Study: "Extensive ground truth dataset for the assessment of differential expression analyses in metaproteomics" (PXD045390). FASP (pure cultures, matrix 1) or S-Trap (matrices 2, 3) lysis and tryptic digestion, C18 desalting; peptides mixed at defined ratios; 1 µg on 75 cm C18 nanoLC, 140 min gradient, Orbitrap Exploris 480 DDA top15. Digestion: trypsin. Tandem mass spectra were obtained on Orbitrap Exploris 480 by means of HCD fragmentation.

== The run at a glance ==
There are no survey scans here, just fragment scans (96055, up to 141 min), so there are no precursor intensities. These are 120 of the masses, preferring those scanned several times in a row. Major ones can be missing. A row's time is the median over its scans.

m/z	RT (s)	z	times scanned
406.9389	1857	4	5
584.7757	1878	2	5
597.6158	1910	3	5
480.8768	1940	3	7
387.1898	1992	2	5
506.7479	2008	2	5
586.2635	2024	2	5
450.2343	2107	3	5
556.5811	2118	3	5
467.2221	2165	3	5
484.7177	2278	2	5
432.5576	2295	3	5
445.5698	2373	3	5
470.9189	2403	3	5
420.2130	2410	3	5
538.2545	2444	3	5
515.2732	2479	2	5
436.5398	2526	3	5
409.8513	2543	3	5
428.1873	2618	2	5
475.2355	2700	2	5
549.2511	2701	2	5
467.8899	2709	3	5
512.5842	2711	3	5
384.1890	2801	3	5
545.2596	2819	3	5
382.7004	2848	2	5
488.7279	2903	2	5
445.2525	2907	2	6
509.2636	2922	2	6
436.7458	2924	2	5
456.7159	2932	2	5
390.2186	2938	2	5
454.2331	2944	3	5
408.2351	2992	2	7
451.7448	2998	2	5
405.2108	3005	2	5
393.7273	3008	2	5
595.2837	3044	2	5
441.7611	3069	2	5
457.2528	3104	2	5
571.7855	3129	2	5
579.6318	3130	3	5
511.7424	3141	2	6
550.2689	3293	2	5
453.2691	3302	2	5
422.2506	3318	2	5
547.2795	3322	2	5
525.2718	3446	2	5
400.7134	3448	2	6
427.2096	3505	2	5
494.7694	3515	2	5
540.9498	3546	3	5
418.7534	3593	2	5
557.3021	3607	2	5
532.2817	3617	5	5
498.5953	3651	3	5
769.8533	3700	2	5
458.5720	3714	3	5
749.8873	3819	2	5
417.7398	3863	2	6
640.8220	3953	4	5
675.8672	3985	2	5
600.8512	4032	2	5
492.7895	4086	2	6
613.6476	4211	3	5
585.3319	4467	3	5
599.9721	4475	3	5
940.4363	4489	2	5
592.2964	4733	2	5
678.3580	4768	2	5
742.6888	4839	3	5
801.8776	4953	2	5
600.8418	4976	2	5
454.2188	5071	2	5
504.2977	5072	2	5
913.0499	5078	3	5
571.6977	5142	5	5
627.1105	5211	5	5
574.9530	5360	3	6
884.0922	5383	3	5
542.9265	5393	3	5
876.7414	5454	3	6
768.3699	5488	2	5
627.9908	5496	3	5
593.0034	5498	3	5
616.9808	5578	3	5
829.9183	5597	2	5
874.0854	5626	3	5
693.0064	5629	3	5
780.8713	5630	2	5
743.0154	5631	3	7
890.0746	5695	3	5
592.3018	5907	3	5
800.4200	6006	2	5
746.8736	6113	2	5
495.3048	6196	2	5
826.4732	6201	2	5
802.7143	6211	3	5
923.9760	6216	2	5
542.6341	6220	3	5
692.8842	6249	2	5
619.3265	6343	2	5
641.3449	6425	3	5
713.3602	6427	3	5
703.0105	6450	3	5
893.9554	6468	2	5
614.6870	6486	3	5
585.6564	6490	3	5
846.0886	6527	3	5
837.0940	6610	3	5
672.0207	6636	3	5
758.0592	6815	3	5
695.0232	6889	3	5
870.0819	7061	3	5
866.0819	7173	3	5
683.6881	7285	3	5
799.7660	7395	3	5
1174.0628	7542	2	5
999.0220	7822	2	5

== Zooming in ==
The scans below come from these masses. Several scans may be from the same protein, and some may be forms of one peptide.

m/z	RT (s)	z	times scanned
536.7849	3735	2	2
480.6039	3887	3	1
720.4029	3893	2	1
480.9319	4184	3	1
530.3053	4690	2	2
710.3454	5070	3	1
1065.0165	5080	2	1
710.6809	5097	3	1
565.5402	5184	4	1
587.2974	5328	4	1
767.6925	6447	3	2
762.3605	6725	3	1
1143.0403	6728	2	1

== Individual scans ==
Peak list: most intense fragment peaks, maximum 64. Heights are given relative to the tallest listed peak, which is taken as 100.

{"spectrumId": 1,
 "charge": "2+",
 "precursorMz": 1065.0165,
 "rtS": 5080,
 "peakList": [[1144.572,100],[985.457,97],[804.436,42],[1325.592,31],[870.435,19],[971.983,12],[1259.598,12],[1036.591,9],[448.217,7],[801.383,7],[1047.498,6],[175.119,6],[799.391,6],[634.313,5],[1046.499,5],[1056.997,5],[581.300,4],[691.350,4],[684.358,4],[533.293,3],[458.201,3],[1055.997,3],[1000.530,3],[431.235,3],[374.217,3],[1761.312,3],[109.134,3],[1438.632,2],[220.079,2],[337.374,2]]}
Likeliest peptide: ADLIDRADDPAGDLPYGAQR
Confidence: 99%
Source protein: ATP-binding component of a broad range amino acid ABC transporter (BraF, Q1MCU2, Rhizobium johnstonii)
Annotated peaks:
1144.572,y_11
985.457,b_9
804.436,y_7
1325.592,b_13
870.435,b_8
971.983,y_18(2+)
1259.598,y_12
801.383,y_15(2+)
175.119,y_1
691.350,y_6
458.201,int(DRAD)
431.235,y_4
374.217,y_3

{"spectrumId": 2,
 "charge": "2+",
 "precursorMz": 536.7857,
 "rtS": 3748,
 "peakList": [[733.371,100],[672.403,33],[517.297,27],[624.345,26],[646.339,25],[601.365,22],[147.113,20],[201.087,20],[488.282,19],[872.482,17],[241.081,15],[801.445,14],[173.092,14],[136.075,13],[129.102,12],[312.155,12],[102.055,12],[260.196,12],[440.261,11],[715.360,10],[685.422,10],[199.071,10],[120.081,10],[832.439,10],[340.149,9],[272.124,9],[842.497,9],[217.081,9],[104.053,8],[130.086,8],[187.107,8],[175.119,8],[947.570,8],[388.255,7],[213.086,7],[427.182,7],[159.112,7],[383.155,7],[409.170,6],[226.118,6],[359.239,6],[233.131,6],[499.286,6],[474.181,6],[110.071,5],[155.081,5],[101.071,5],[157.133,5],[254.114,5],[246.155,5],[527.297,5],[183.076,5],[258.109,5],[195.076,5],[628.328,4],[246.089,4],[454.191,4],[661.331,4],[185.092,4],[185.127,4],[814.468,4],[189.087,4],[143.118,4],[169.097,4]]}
Likeliest peptide: EAAEAIELAR
Confidence: 50%
Other contenders: EAAEAIEIAR (50%)
Source protein: ATP-binding component of a broad range amino acid ABC transporter (BraF, Q1MCU2, Rhizobium johnstonii)
Annotated peaks, taking the likeliest candidate:
672.403,y_6
601.365,y_5
201.087,b_2
488.282,y_4
872.482,y_8
801.445,y_7
173.092,a_2
102.055,a_1
272.124,b_3
175.119,y_1
383.155,b_4-18
359.239,y_3
254.114,b_3-18
246.155,y_2
183.076,b_2-18
454.191,b_5-18
Likely co-fragmented peptide: MNTVSKPIIPSPAPR, 3+, precursor 536.64. Ions: b_2 246.089, y_4 440.261, y_6 624.345, b_6 661.331, y_9 947.570

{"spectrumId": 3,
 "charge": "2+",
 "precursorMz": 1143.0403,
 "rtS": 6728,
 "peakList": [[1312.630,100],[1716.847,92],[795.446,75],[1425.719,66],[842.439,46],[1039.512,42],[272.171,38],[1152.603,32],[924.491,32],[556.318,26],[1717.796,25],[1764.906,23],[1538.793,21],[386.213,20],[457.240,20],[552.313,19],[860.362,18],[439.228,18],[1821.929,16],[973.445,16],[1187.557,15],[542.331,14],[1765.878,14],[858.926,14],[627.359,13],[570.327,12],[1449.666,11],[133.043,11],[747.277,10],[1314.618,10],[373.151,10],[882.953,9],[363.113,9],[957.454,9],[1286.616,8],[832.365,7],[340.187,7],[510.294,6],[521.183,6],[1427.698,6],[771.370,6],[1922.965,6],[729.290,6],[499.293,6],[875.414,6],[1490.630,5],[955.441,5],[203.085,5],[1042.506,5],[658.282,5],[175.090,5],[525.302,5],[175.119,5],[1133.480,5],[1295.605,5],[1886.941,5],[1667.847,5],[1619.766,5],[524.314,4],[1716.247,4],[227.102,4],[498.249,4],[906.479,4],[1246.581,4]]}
Likeliest peptide: AMC[+57.0215]TGPELLC[+57.0215]LDEPAAGLNPR
Confidence: 99%
Source protein: ATP-binding component of a broad range amino acid ABC transporter (BraF, Q1MCU2, Rhizobium johnstonii)
Annotated peaks:
1312.630,y_12
795.446,y_8
1425.719,y_13
1039.512,y_10
272.171,y_2
1152.603,y_11
924.491,y_9
556.318,y_5
1764.906,y_16
1538.793,y_14
386.213,y_3
860.362,b_8
1821.929,y_17
973.445,b_9
627.359,y_6
133.043,immonium C(cam)
747.277,b_7
882.953,y_16(2+)
363.113,b_3
832.365,a_8
340.187,int(PEL)
521.183,b_5
1922.965,y_18
499.293,y_4
1490.630,b_13
955.441,b_9-18
203.085,b_2
175.090,a_2
175.119,y_1
1133.480,b_10
1295.605,y_12-17
1667.847,y_15
227.102,int(PE)
906.479,y_9-18
1246.581,b_11
Likely co-fragmented peptide: AAGSIGIPGLYVTEDPGAVDNAAK, 2+, precursor 1143.59. Ions: b_6 457.240, b_7 570.327, y_9 842.439, y_12 1187.557, y_13 1286.616, y_17 1716.847, y_19 1886.941

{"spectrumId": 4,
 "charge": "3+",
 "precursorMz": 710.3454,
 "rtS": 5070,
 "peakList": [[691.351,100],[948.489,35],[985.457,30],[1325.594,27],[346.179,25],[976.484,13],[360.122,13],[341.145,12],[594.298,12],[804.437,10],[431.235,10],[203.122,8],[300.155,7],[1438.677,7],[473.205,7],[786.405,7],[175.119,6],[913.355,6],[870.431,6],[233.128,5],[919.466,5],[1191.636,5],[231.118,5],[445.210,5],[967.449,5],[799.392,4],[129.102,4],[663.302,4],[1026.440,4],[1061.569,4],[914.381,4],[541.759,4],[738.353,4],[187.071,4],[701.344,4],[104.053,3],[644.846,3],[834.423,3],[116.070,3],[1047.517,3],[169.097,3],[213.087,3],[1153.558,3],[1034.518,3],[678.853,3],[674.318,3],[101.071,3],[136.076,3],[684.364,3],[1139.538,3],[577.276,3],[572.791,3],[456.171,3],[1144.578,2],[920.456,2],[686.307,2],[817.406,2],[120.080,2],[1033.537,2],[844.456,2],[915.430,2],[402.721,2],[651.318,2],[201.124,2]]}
Same neutral mass as scan 1, in a different charge state and at about the same time. Recurring here: that scan's b_8, b_9, b_13, y_1, y_4, y_6, y_7 and y_11.
Likeliest peptide: ADLIDRADDPAGDLPYGAQR
Confidence: 99%
Source protein: ATP-binding component of a broad range amino acid ABC transporter (BraF, Q1MCU2, Rhizobium johnstonii)
Annotated peaks:
691.351,y_6
985.457,b_9
1325.594,b_13
346.179,y_6(2+)
976.484,y_9
341.145,int(DPAG)
594.298,y_5
804.437,y_7
431.235,y_4
300.155,b_3
1438.677,b_14
175.119,y_1
870.431,b_8
919.466,y_8
967.449,b_9-18
663.302,b_13(2+)
541.759,b_10(2+)
187.071,b_2
1047.517,y_10
169.097,int(PA)
213.087,int(DP)
674.318,y_6-17
101.071,immonium Q
136.076,immonium Y
684.364,b_6
577.276,b_11(2+)
572.791,y_11(2+)
1144.578,y_11
402.721,y_7(2+)

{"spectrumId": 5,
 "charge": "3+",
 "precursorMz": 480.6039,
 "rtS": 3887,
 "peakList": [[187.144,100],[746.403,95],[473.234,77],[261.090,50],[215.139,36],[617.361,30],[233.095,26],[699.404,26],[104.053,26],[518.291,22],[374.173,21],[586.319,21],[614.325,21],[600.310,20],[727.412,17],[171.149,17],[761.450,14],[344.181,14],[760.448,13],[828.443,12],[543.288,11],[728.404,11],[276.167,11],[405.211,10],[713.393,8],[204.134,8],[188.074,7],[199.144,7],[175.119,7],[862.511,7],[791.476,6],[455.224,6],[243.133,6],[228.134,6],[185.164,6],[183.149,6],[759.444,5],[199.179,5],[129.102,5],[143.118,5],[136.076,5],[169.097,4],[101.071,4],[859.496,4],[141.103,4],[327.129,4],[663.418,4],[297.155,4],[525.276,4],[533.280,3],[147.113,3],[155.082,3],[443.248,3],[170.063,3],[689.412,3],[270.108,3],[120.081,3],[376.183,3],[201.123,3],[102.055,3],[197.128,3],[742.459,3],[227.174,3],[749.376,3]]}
Likeliest peptide: RGDITALIGPNGAGK
Confidence: 90%
Source protein: ATP-binding component of a broad range amino acid ABC transporter (BraF, Q1MCU2, Rhizobium johnstonii)
Annotated peaks:
614.325,b_6
600.310,y_7
727.412,b_7
543.288,b_5
713.393,y_8
204.134,y_2
129.102,y_1-18
525.276,b_5-18
147.113,y_1
Likely co-fragmented peptide: TLEVLETR, 2+, precursor 480.77. Ions: y_1 175.119, b_2 215.139, y_2 276.167, b_3 344.181, y_3 405.211, b_4 443.248, y_4 518.291, y_5 617.361, y_6 746.403

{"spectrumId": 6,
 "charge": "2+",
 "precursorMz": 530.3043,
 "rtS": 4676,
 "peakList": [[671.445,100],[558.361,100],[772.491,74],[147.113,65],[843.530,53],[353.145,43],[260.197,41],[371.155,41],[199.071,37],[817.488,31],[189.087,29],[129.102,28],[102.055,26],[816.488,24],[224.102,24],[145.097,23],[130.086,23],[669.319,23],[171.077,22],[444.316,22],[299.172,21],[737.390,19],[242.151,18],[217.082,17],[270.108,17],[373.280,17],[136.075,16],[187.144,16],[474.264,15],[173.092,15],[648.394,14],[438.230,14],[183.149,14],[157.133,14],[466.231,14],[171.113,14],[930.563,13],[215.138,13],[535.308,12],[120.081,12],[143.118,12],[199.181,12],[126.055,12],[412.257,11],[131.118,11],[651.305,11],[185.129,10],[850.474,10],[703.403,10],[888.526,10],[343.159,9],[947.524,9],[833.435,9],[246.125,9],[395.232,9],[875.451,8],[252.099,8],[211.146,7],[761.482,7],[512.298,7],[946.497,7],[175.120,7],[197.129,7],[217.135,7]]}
Likeliest peptide: ESATLNALLK
Confidence: 99%
Source protein: ATP-binding component of a broad range amino acid ABC transporter (BraF, Q1MCU2, Rhizobium johnstonii)
Annotated peaks:
671.445,y_6
558.361,y_5
772.491,y_7
147.113,y_1
843.530,y_8
260.197,y_2
371.155,b_4-18
199.071,b_2-18
189.087,a_2
129.102,y_1-18
102.055,a_1
145.097,int(AT-28)
130.086,y_1-17
669.319,b_7-18
444.316,y_4
299.172,int(LNA)
217.082,b_2
270.108,b_3-18
373.280,y_3
187.144,int(TL-28)
173.092,int(AT)
157.133,int(AL-28)
930.563,y_9
215.138,int(TL)
412.257,int(LNAL)
185.129,int(AL)
197.129,int(TL-18)

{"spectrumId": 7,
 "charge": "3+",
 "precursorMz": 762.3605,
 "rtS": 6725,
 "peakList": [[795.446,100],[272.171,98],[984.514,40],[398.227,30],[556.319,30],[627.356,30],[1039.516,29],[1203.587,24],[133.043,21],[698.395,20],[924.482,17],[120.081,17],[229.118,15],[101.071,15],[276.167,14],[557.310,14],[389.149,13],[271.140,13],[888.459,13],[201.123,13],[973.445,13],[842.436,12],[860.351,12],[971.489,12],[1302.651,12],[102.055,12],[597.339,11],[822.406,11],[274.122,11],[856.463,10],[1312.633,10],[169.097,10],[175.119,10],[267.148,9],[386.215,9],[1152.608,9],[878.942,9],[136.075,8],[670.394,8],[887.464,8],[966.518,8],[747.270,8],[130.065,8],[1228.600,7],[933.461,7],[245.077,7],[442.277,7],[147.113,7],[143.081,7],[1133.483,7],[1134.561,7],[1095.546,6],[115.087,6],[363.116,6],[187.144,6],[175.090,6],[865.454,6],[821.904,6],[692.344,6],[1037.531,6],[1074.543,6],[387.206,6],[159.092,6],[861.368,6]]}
Same neutral mass as scan 3, at another charge and at about the same time. The peaks in common include that scan's y_3, y_5, y_6, y_8, y_9, y_10, y_11 and y_12.
Likeliest peptide: AMC[+57.0215]TGPELLC[+57.0215]LDEPAAGLNPR
Confidence: 99%
Source protein: ATP-binding component of a broad range amino acid ABC transporter (BraF, Q1MCU2, Rhizobium johnstonii)
Annotated peaks:
795.446,y_8
272.171,y_2
398.227,y_8(2+)
556.319,y_5
627.356,y_6
1039.516,y_10
133.043,immonium C(cam)
698.395,y_7
924.482,y_9
229.118,int(LD)
389.149,int(C[+57.0215]LD)
201.123,int(LD-28)
973.445,b_9
102.055,immonium E
274.122,int(LC[+57.0215])
1312.633,y_12
169.097,int(PA)
175.119,y_1
386.215,y_3
1152.608,y_11
245.077,int(DE)
143.081,int(AA)
1133.483,b_10
115.087,int(AA-28)
363.116,b_3
175.090,a_2
387.206,int(LLC[+57.0215])

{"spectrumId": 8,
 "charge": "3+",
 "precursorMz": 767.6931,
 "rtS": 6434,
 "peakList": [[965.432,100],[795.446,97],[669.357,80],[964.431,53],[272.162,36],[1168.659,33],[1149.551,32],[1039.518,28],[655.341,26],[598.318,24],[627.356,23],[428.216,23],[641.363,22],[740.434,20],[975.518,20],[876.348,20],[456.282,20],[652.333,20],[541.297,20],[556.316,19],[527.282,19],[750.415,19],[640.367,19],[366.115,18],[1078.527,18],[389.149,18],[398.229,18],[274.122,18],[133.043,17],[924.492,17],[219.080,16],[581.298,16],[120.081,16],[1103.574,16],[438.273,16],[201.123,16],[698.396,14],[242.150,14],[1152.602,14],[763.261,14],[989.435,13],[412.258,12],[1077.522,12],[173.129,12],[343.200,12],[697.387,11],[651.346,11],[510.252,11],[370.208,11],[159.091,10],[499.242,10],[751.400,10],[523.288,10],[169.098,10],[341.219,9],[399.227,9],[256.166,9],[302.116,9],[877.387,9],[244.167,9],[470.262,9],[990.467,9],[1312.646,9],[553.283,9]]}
Against scan 3, the neutral mass is about 15.99 Da heavier. Shared peaks include scan 3's y_5, y_6, y_8, y_9, y_10, y_11 and y_12. Moved by the same mass: that scan's b_2 to 219.080, b_7 to 763.261, b_8 to 876.348, b_9 to 989.435.
Likeliest peptide: AM[+15.9949]C[+57.0215]TGPELLC[+57.0215]LDEPAAGLNPR
Confidence: 99%
Source protein: ATP-binding component of a broad range amino acid ABC transporter (BraF, Q1MCU2, Rhizobium johnstonii)
Annotated peaks:
795.446,y_8
1039.518,y_10
627.356,y_6
876.348,b_8
556.316,y_5
389.149,int(C[+57.0215]LD)
398.229,y_8(2+)
133.043,immonium C(cam)
924.492,y_9
219.080,b_2
698.396,y_7
242.150,int(AGL)
1152.602,y_11
763.261,b_7
989.435,b_9
1312.646,y_12

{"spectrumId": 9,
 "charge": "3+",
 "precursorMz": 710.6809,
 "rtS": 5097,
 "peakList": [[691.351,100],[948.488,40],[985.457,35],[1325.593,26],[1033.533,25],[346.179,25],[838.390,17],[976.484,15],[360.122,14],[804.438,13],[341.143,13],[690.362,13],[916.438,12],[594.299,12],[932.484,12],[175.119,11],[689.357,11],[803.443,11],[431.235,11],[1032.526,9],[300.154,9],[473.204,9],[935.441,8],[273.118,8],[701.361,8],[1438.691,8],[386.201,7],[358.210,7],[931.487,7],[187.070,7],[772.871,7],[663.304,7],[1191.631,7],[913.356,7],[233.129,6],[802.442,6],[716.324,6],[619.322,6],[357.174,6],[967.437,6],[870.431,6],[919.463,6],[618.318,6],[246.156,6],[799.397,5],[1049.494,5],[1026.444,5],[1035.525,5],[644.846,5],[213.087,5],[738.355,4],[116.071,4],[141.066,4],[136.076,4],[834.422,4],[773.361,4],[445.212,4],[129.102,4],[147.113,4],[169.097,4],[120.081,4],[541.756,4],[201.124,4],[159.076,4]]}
Likeliest peptide: ADLIDRADDPAGDLPYGAQR picked at isotope +1
Confidence: 99%
Source protein: ATP-binding component of a broad range amino acid ABC transporter (BraF, Q1MCU2, Rhizobium johnstonii)
Annotated peaks:
691.351,y_6
985.457,b_9
1325.593,b_13
346.179,y_6(2+)
976.484,y_9
804.438,y_7
341.143,int(DPAG)
594.299,y_5
175.119,y_1
431.235,y_4
300.154,b_3
1438.691,b_14
187.070,b_2
663.304,b_13(2+)
357.174,int(AGDL)
870.431,b_8
919.463,y_8
213.087,int(DP)
136.076,immonium Y
169.097,int(PA)
541.756,b_10(2+)
159.076,a_2

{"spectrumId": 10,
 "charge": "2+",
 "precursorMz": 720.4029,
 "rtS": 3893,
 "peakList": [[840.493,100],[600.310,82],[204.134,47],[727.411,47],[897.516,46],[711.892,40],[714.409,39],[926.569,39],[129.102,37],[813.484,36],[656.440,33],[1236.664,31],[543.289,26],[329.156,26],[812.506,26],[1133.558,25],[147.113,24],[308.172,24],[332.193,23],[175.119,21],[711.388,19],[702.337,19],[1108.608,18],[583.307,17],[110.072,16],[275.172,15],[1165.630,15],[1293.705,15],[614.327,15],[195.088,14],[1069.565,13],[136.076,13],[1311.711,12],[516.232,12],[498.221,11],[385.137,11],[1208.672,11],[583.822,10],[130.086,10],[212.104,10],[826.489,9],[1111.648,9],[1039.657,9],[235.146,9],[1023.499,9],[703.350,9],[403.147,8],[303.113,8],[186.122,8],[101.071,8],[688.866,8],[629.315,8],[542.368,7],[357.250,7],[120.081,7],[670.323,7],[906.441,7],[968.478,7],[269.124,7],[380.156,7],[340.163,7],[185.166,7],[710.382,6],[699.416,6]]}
Same neutral mass as scan 5, in a different charge state and at about the same time. Recurring here: that scan's b_5, b_6, b_7, y_1, y_2 and y_7.
Likeliest peptide: RGDITALIGPNGAGK
Confidence: 99%
Source protein: ATP-binding component of a broad range amino acid ABC transporter (BraF, Q1MCU2, Rhizobium johnstonii)
Annotated peaks:
840.493,b_8
600.310,y_7
204.134,y_2
727.411,b_7
897.516,b_9
711.892,precursor-17(2+)
129.102,y_1-18
1236.664,b_13
543.289,b_5
329.156,b_3
147.113,y_1
332.193,y_4
711.388,precursor-18(2+)
1108.608,b_11
275.172,y_3
1165.630,b_12
1293.705,b_14
614.327,b_6
1208.672,y_13-18
130.086,y_1-17
212.104,int(PN)
826.489,y_9
1111.648,y_12
186.122,y_2-18
269.124,int(GPN)
340.163,int(PNGA)
710.382,b_7-17
699.416,a_7

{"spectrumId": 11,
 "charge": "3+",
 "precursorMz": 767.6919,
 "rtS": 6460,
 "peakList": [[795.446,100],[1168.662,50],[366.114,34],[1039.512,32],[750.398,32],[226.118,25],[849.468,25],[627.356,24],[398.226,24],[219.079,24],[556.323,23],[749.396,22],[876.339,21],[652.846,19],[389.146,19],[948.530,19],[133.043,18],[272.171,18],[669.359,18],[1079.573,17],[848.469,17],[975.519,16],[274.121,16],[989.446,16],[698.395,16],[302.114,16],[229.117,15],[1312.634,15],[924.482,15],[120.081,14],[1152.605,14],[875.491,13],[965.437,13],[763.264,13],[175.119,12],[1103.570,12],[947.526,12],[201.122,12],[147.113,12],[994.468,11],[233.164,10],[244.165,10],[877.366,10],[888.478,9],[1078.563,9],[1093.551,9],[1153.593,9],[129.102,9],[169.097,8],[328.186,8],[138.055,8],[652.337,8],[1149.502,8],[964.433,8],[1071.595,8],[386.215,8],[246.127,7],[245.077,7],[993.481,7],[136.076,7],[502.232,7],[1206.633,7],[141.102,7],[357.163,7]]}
The same precursor as scan 8 and at about the same time. Shared peaks include that scan's y_6, y_7, y_8, y_8(2+), y_9, y_10, y_11 and y_12.
Likeliest peptide: AM[+15.9949]C[+57.0215]TGPELLC[+57.0215]LDEPAAGLNPR
Confidence: 99%
Source protein: ATP-binding component of a broad range amino acid ABC transporter (BraF, Q1MCU2, Rhizobium johnstonii)
Annotated peaks:
795.446,y_8
1039.512,y_10
627.356,y_6
398.226,y_8(2+)
219.079,b_2
556.323,y_5
389.146,int(C[+57.0215]LD)
133.043,immonium C(cam)
272.171,y_2
989.446,b_9
698.395,y_7
1312.634,y_12
924.482,y_9
1152.605,y_11
763.264,b_7
175.119,y_1
386.215,y_3
502.232,int(LC[+57.0215]LD)

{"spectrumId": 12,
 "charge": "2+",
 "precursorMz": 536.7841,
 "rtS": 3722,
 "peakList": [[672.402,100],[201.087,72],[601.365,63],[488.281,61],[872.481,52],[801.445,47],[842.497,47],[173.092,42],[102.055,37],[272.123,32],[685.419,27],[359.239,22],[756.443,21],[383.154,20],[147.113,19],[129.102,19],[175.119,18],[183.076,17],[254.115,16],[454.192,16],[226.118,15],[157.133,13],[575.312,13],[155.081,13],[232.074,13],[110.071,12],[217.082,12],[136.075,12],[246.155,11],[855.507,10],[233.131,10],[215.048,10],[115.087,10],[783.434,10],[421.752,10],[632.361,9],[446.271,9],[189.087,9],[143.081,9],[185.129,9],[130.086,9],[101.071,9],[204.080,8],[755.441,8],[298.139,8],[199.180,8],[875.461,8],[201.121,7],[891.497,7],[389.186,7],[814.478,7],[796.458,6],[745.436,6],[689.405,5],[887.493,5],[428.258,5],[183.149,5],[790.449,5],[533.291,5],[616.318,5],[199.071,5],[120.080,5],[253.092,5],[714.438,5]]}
Likeliest peptide: EAAEAIELAR
Confidence: 50%
Other contenders: EAAEAIEIAR (50%)
Source protein: ATP-binding component of a broad range amino acid ABC transporter (BraF, Q1MCU2, Rhizobium johnstonii)
Annotated peaks, taking the likeliest candidate:
672.402,y_6
201.087,b_2
601.365,y_5
488.281,y_4
872.481,y_8
801.445,y_7
173.092,a_2
102.055,a_1
272.123,b_3
359.239,y_3
383.154,b_4-18
175.119,y_1
183.076,b_2-18
254.115,b_3-18
454.192,b_5-18
157.133,int(AI-28)
246.155,y_2
115.087,int(AA-28)
783.434,y_7-18
143.081,int(AA)
185.129,int(AI)

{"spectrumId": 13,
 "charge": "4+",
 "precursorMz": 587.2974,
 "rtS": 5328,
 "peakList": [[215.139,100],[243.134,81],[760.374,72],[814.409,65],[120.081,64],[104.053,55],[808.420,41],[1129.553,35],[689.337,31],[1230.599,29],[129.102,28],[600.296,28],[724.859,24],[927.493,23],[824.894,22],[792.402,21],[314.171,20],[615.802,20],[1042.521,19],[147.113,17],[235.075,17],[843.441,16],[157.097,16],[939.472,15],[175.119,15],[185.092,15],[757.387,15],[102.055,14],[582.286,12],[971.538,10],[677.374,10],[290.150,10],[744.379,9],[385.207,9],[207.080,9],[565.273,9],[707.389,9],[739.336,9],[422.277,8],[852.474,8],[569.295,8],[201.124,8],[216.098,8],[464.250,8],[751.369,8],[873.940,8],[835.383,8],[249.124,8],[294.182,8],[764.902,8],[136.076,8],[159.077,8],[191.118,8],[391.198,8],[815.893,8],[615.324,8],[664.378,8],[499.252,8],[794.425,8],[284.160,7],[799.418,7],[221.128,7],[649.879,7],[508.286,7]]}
Likeliest peptide: SPVTNTMSDDTLLKVEHLSMK
Confidence: 99%
Source protein: ATP-binding component of a broad range amino acid ABC transporter (BraF, Q1MCU2, Rhizobium johnstonii)
Annotated peaks:
104.053,immonium M
808.420,y_14(2+)
129.102,y_1-18
600.296,b_6
147.113,y_1
843.441,y_7
157.097,a_2
185.092,b_2
102.055,immonium E
582.286,b_6-18
971.538,y_8
744.379,y_6
385.207,b_4
707.389,y_12(2+)
873.940,y_15(2+)
764.902,y_13(2+)
615.324,y_5
499.252,b_5
284.160,b_3
799.418,y_14-18(2+)
649.879,y_11(2+)
Likely co-fragmented peptide: LEAAFTSDLGGYDKFK, 3+, precursor 587.96. Ions: b_2 243.134, y_2 294.182, b_3 314.171, y_3 422.277, y_6 757.387, y_7 814.409, b_8 835.383, y_8 927.493, y_9 1042.521, y_10 1129.553, y_11 1230.599

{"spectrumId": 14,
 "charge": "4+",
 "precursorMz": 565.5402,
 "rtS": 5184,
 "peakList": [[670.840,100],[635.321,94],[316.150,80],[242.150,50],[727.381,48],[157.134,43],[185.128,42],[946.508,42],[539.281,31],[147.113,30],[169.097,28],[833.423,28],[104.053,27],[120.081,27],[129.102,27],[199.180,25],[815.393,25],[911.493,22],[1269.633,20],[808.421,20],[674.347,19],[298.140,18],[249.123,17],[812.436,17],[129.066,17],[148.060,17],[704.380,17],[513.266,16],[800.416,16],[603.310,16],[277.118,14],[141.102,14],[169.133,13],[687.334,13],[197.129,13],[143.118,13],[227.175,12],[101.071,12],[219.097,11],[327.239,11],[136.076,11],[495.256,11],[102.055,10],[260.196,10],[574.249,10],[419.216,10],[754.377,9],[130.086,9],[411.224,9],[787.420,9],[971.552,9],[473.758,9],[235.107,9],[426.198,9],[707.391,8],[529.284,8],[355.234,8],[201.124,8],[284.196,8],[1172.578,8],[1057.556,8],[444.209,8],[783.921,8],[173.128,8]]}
Compared with scan 13, this peptide measures about 87.03 Da lighter. Recurring here: that scan's y_1, y_12(2+) and y_14(2+). Moved by the same mass: that scan's b_3 to 197.129 (b_2 here), b_6 to 513.266 (b_5 here).
Likeliest peptide: PVTNTMSDDTLLKVEHLSMK
Confidence: 90%
Source protein: ATP-binding component of a broad range amino acid ABC transporter (BraF, Q1MCU2, Rhizobium johnstonii)
Annotated peaks:
539.281,y_14(3+)
147.113,y_1
104.053,immonium M
129.102,y_1-18
808.421,y_14(2+)
513.266,b_5
169.133,a_2
197.129,b_2
495.256,b_5-18
102.055,immonium E
130.086,y_1-17
707.391,y_12(2+)

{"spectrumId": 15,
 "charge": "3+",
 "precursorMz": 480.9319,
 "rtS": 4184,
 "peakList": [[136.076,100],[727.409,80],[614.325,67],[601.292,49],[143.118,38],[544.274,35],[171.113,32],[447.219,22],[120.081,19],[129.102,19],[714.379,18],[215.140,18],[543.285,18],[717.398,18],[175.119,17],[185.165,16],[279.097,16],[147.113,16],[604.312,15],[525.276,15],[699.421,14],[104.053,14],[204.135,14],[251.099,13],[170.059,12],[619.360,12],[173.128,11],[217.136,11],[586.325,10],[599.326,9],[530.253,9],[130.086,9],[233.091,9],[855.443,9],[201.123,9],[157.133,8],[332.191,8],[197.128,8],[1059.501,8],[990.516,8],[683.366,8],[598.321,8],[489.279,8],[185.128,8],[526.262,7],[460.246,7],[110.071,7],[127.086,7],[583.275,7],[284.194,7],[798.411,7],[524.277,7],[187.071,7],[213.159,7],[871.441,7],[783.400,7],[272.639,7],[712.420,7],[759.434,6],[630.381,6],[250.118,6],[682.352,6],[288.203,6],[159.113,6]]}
Relative to scan 10, the neutral mass is about 0.98 Da heavier. Shared peaks include scan 10's b_5, b_6, b_7, y_1, y_2 and y_4. Moved by the same mass: that scan's y_7 to 601.292.
Likeliest peptide: RGDITALIGPN[+0.9840]GAGK
Confidence: 98%
Source protein: ATP-binding component of a broad range amino acid ABC transporter (BraF, Q1MCU2, Rhizobium johnstonii)
Annotated peaks:
727.409,b_7
614.325,b_6
601.292,y_7
544.274,y_6
447.219,y_5
129.102,y_1-18
714.379,y_8
543.285,b_5
147.113,y_1
525.276,b_5-18
204.135,y_2
130.086,y_1-17
332.191,y_4
489.279,b_10-17(2+)
526.262,b_5-17
284.194,int(LIG)
272.639,y_6(2+)

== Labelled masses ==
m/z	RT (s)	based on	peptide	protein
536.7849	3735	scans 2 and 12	EAAEAIELAR (I or L uncertain)	BraF
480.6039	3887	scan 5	RGDITALIGPNGAGK	BraF
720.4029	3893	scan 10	RGDITALIGPNGAGK	BraF
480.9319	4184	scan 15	RGDITALIGPN[+0.9840]GAGK	BraF
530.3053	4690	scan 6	ESATLNALLK	BraF
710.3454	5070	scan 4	ADLIDRADDPAGDLPYGAQR	BraF
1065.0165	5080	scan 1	ADLIDRADDPAGDLPYGAQR	BraF
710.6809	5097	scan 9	ADLIDRADDPAGDLPYGAQR picked at isotope +1	BraF
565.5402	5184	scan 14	PVTNTMSDDTLLKVEHLSMK	BraF
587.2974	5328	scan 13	SPVTNTMSDDTLLKVEHLSMK	BraF
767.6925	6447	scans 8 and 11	AM[+15.9949]C[+57.0215]TGPELLC[+57.0215]LDEPAAGLNPR	BraF
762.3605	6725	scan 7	AMC[+57.0215]TGPELLC[+57.0215]LDEPAAGLNPR	BraF
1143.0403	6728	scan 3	AMC[+57.0215]TGPELLC[+57.0215]LDEPAAGLNPR	BraF

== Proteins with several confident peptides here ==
- Scans 1, 2, 3, 4, 5, 6, 7, 8, 9, 10, 11, 12, 13, 14 and 15: 7 peptides of ATP-binding component of a broad range amino acid ABC transporter (BraF, Q1MCU2, Rhizobium johnstonii). These scans cover residues 3-23, 39-53, 144-153, 159-178 and 185-215 of its 292 residues.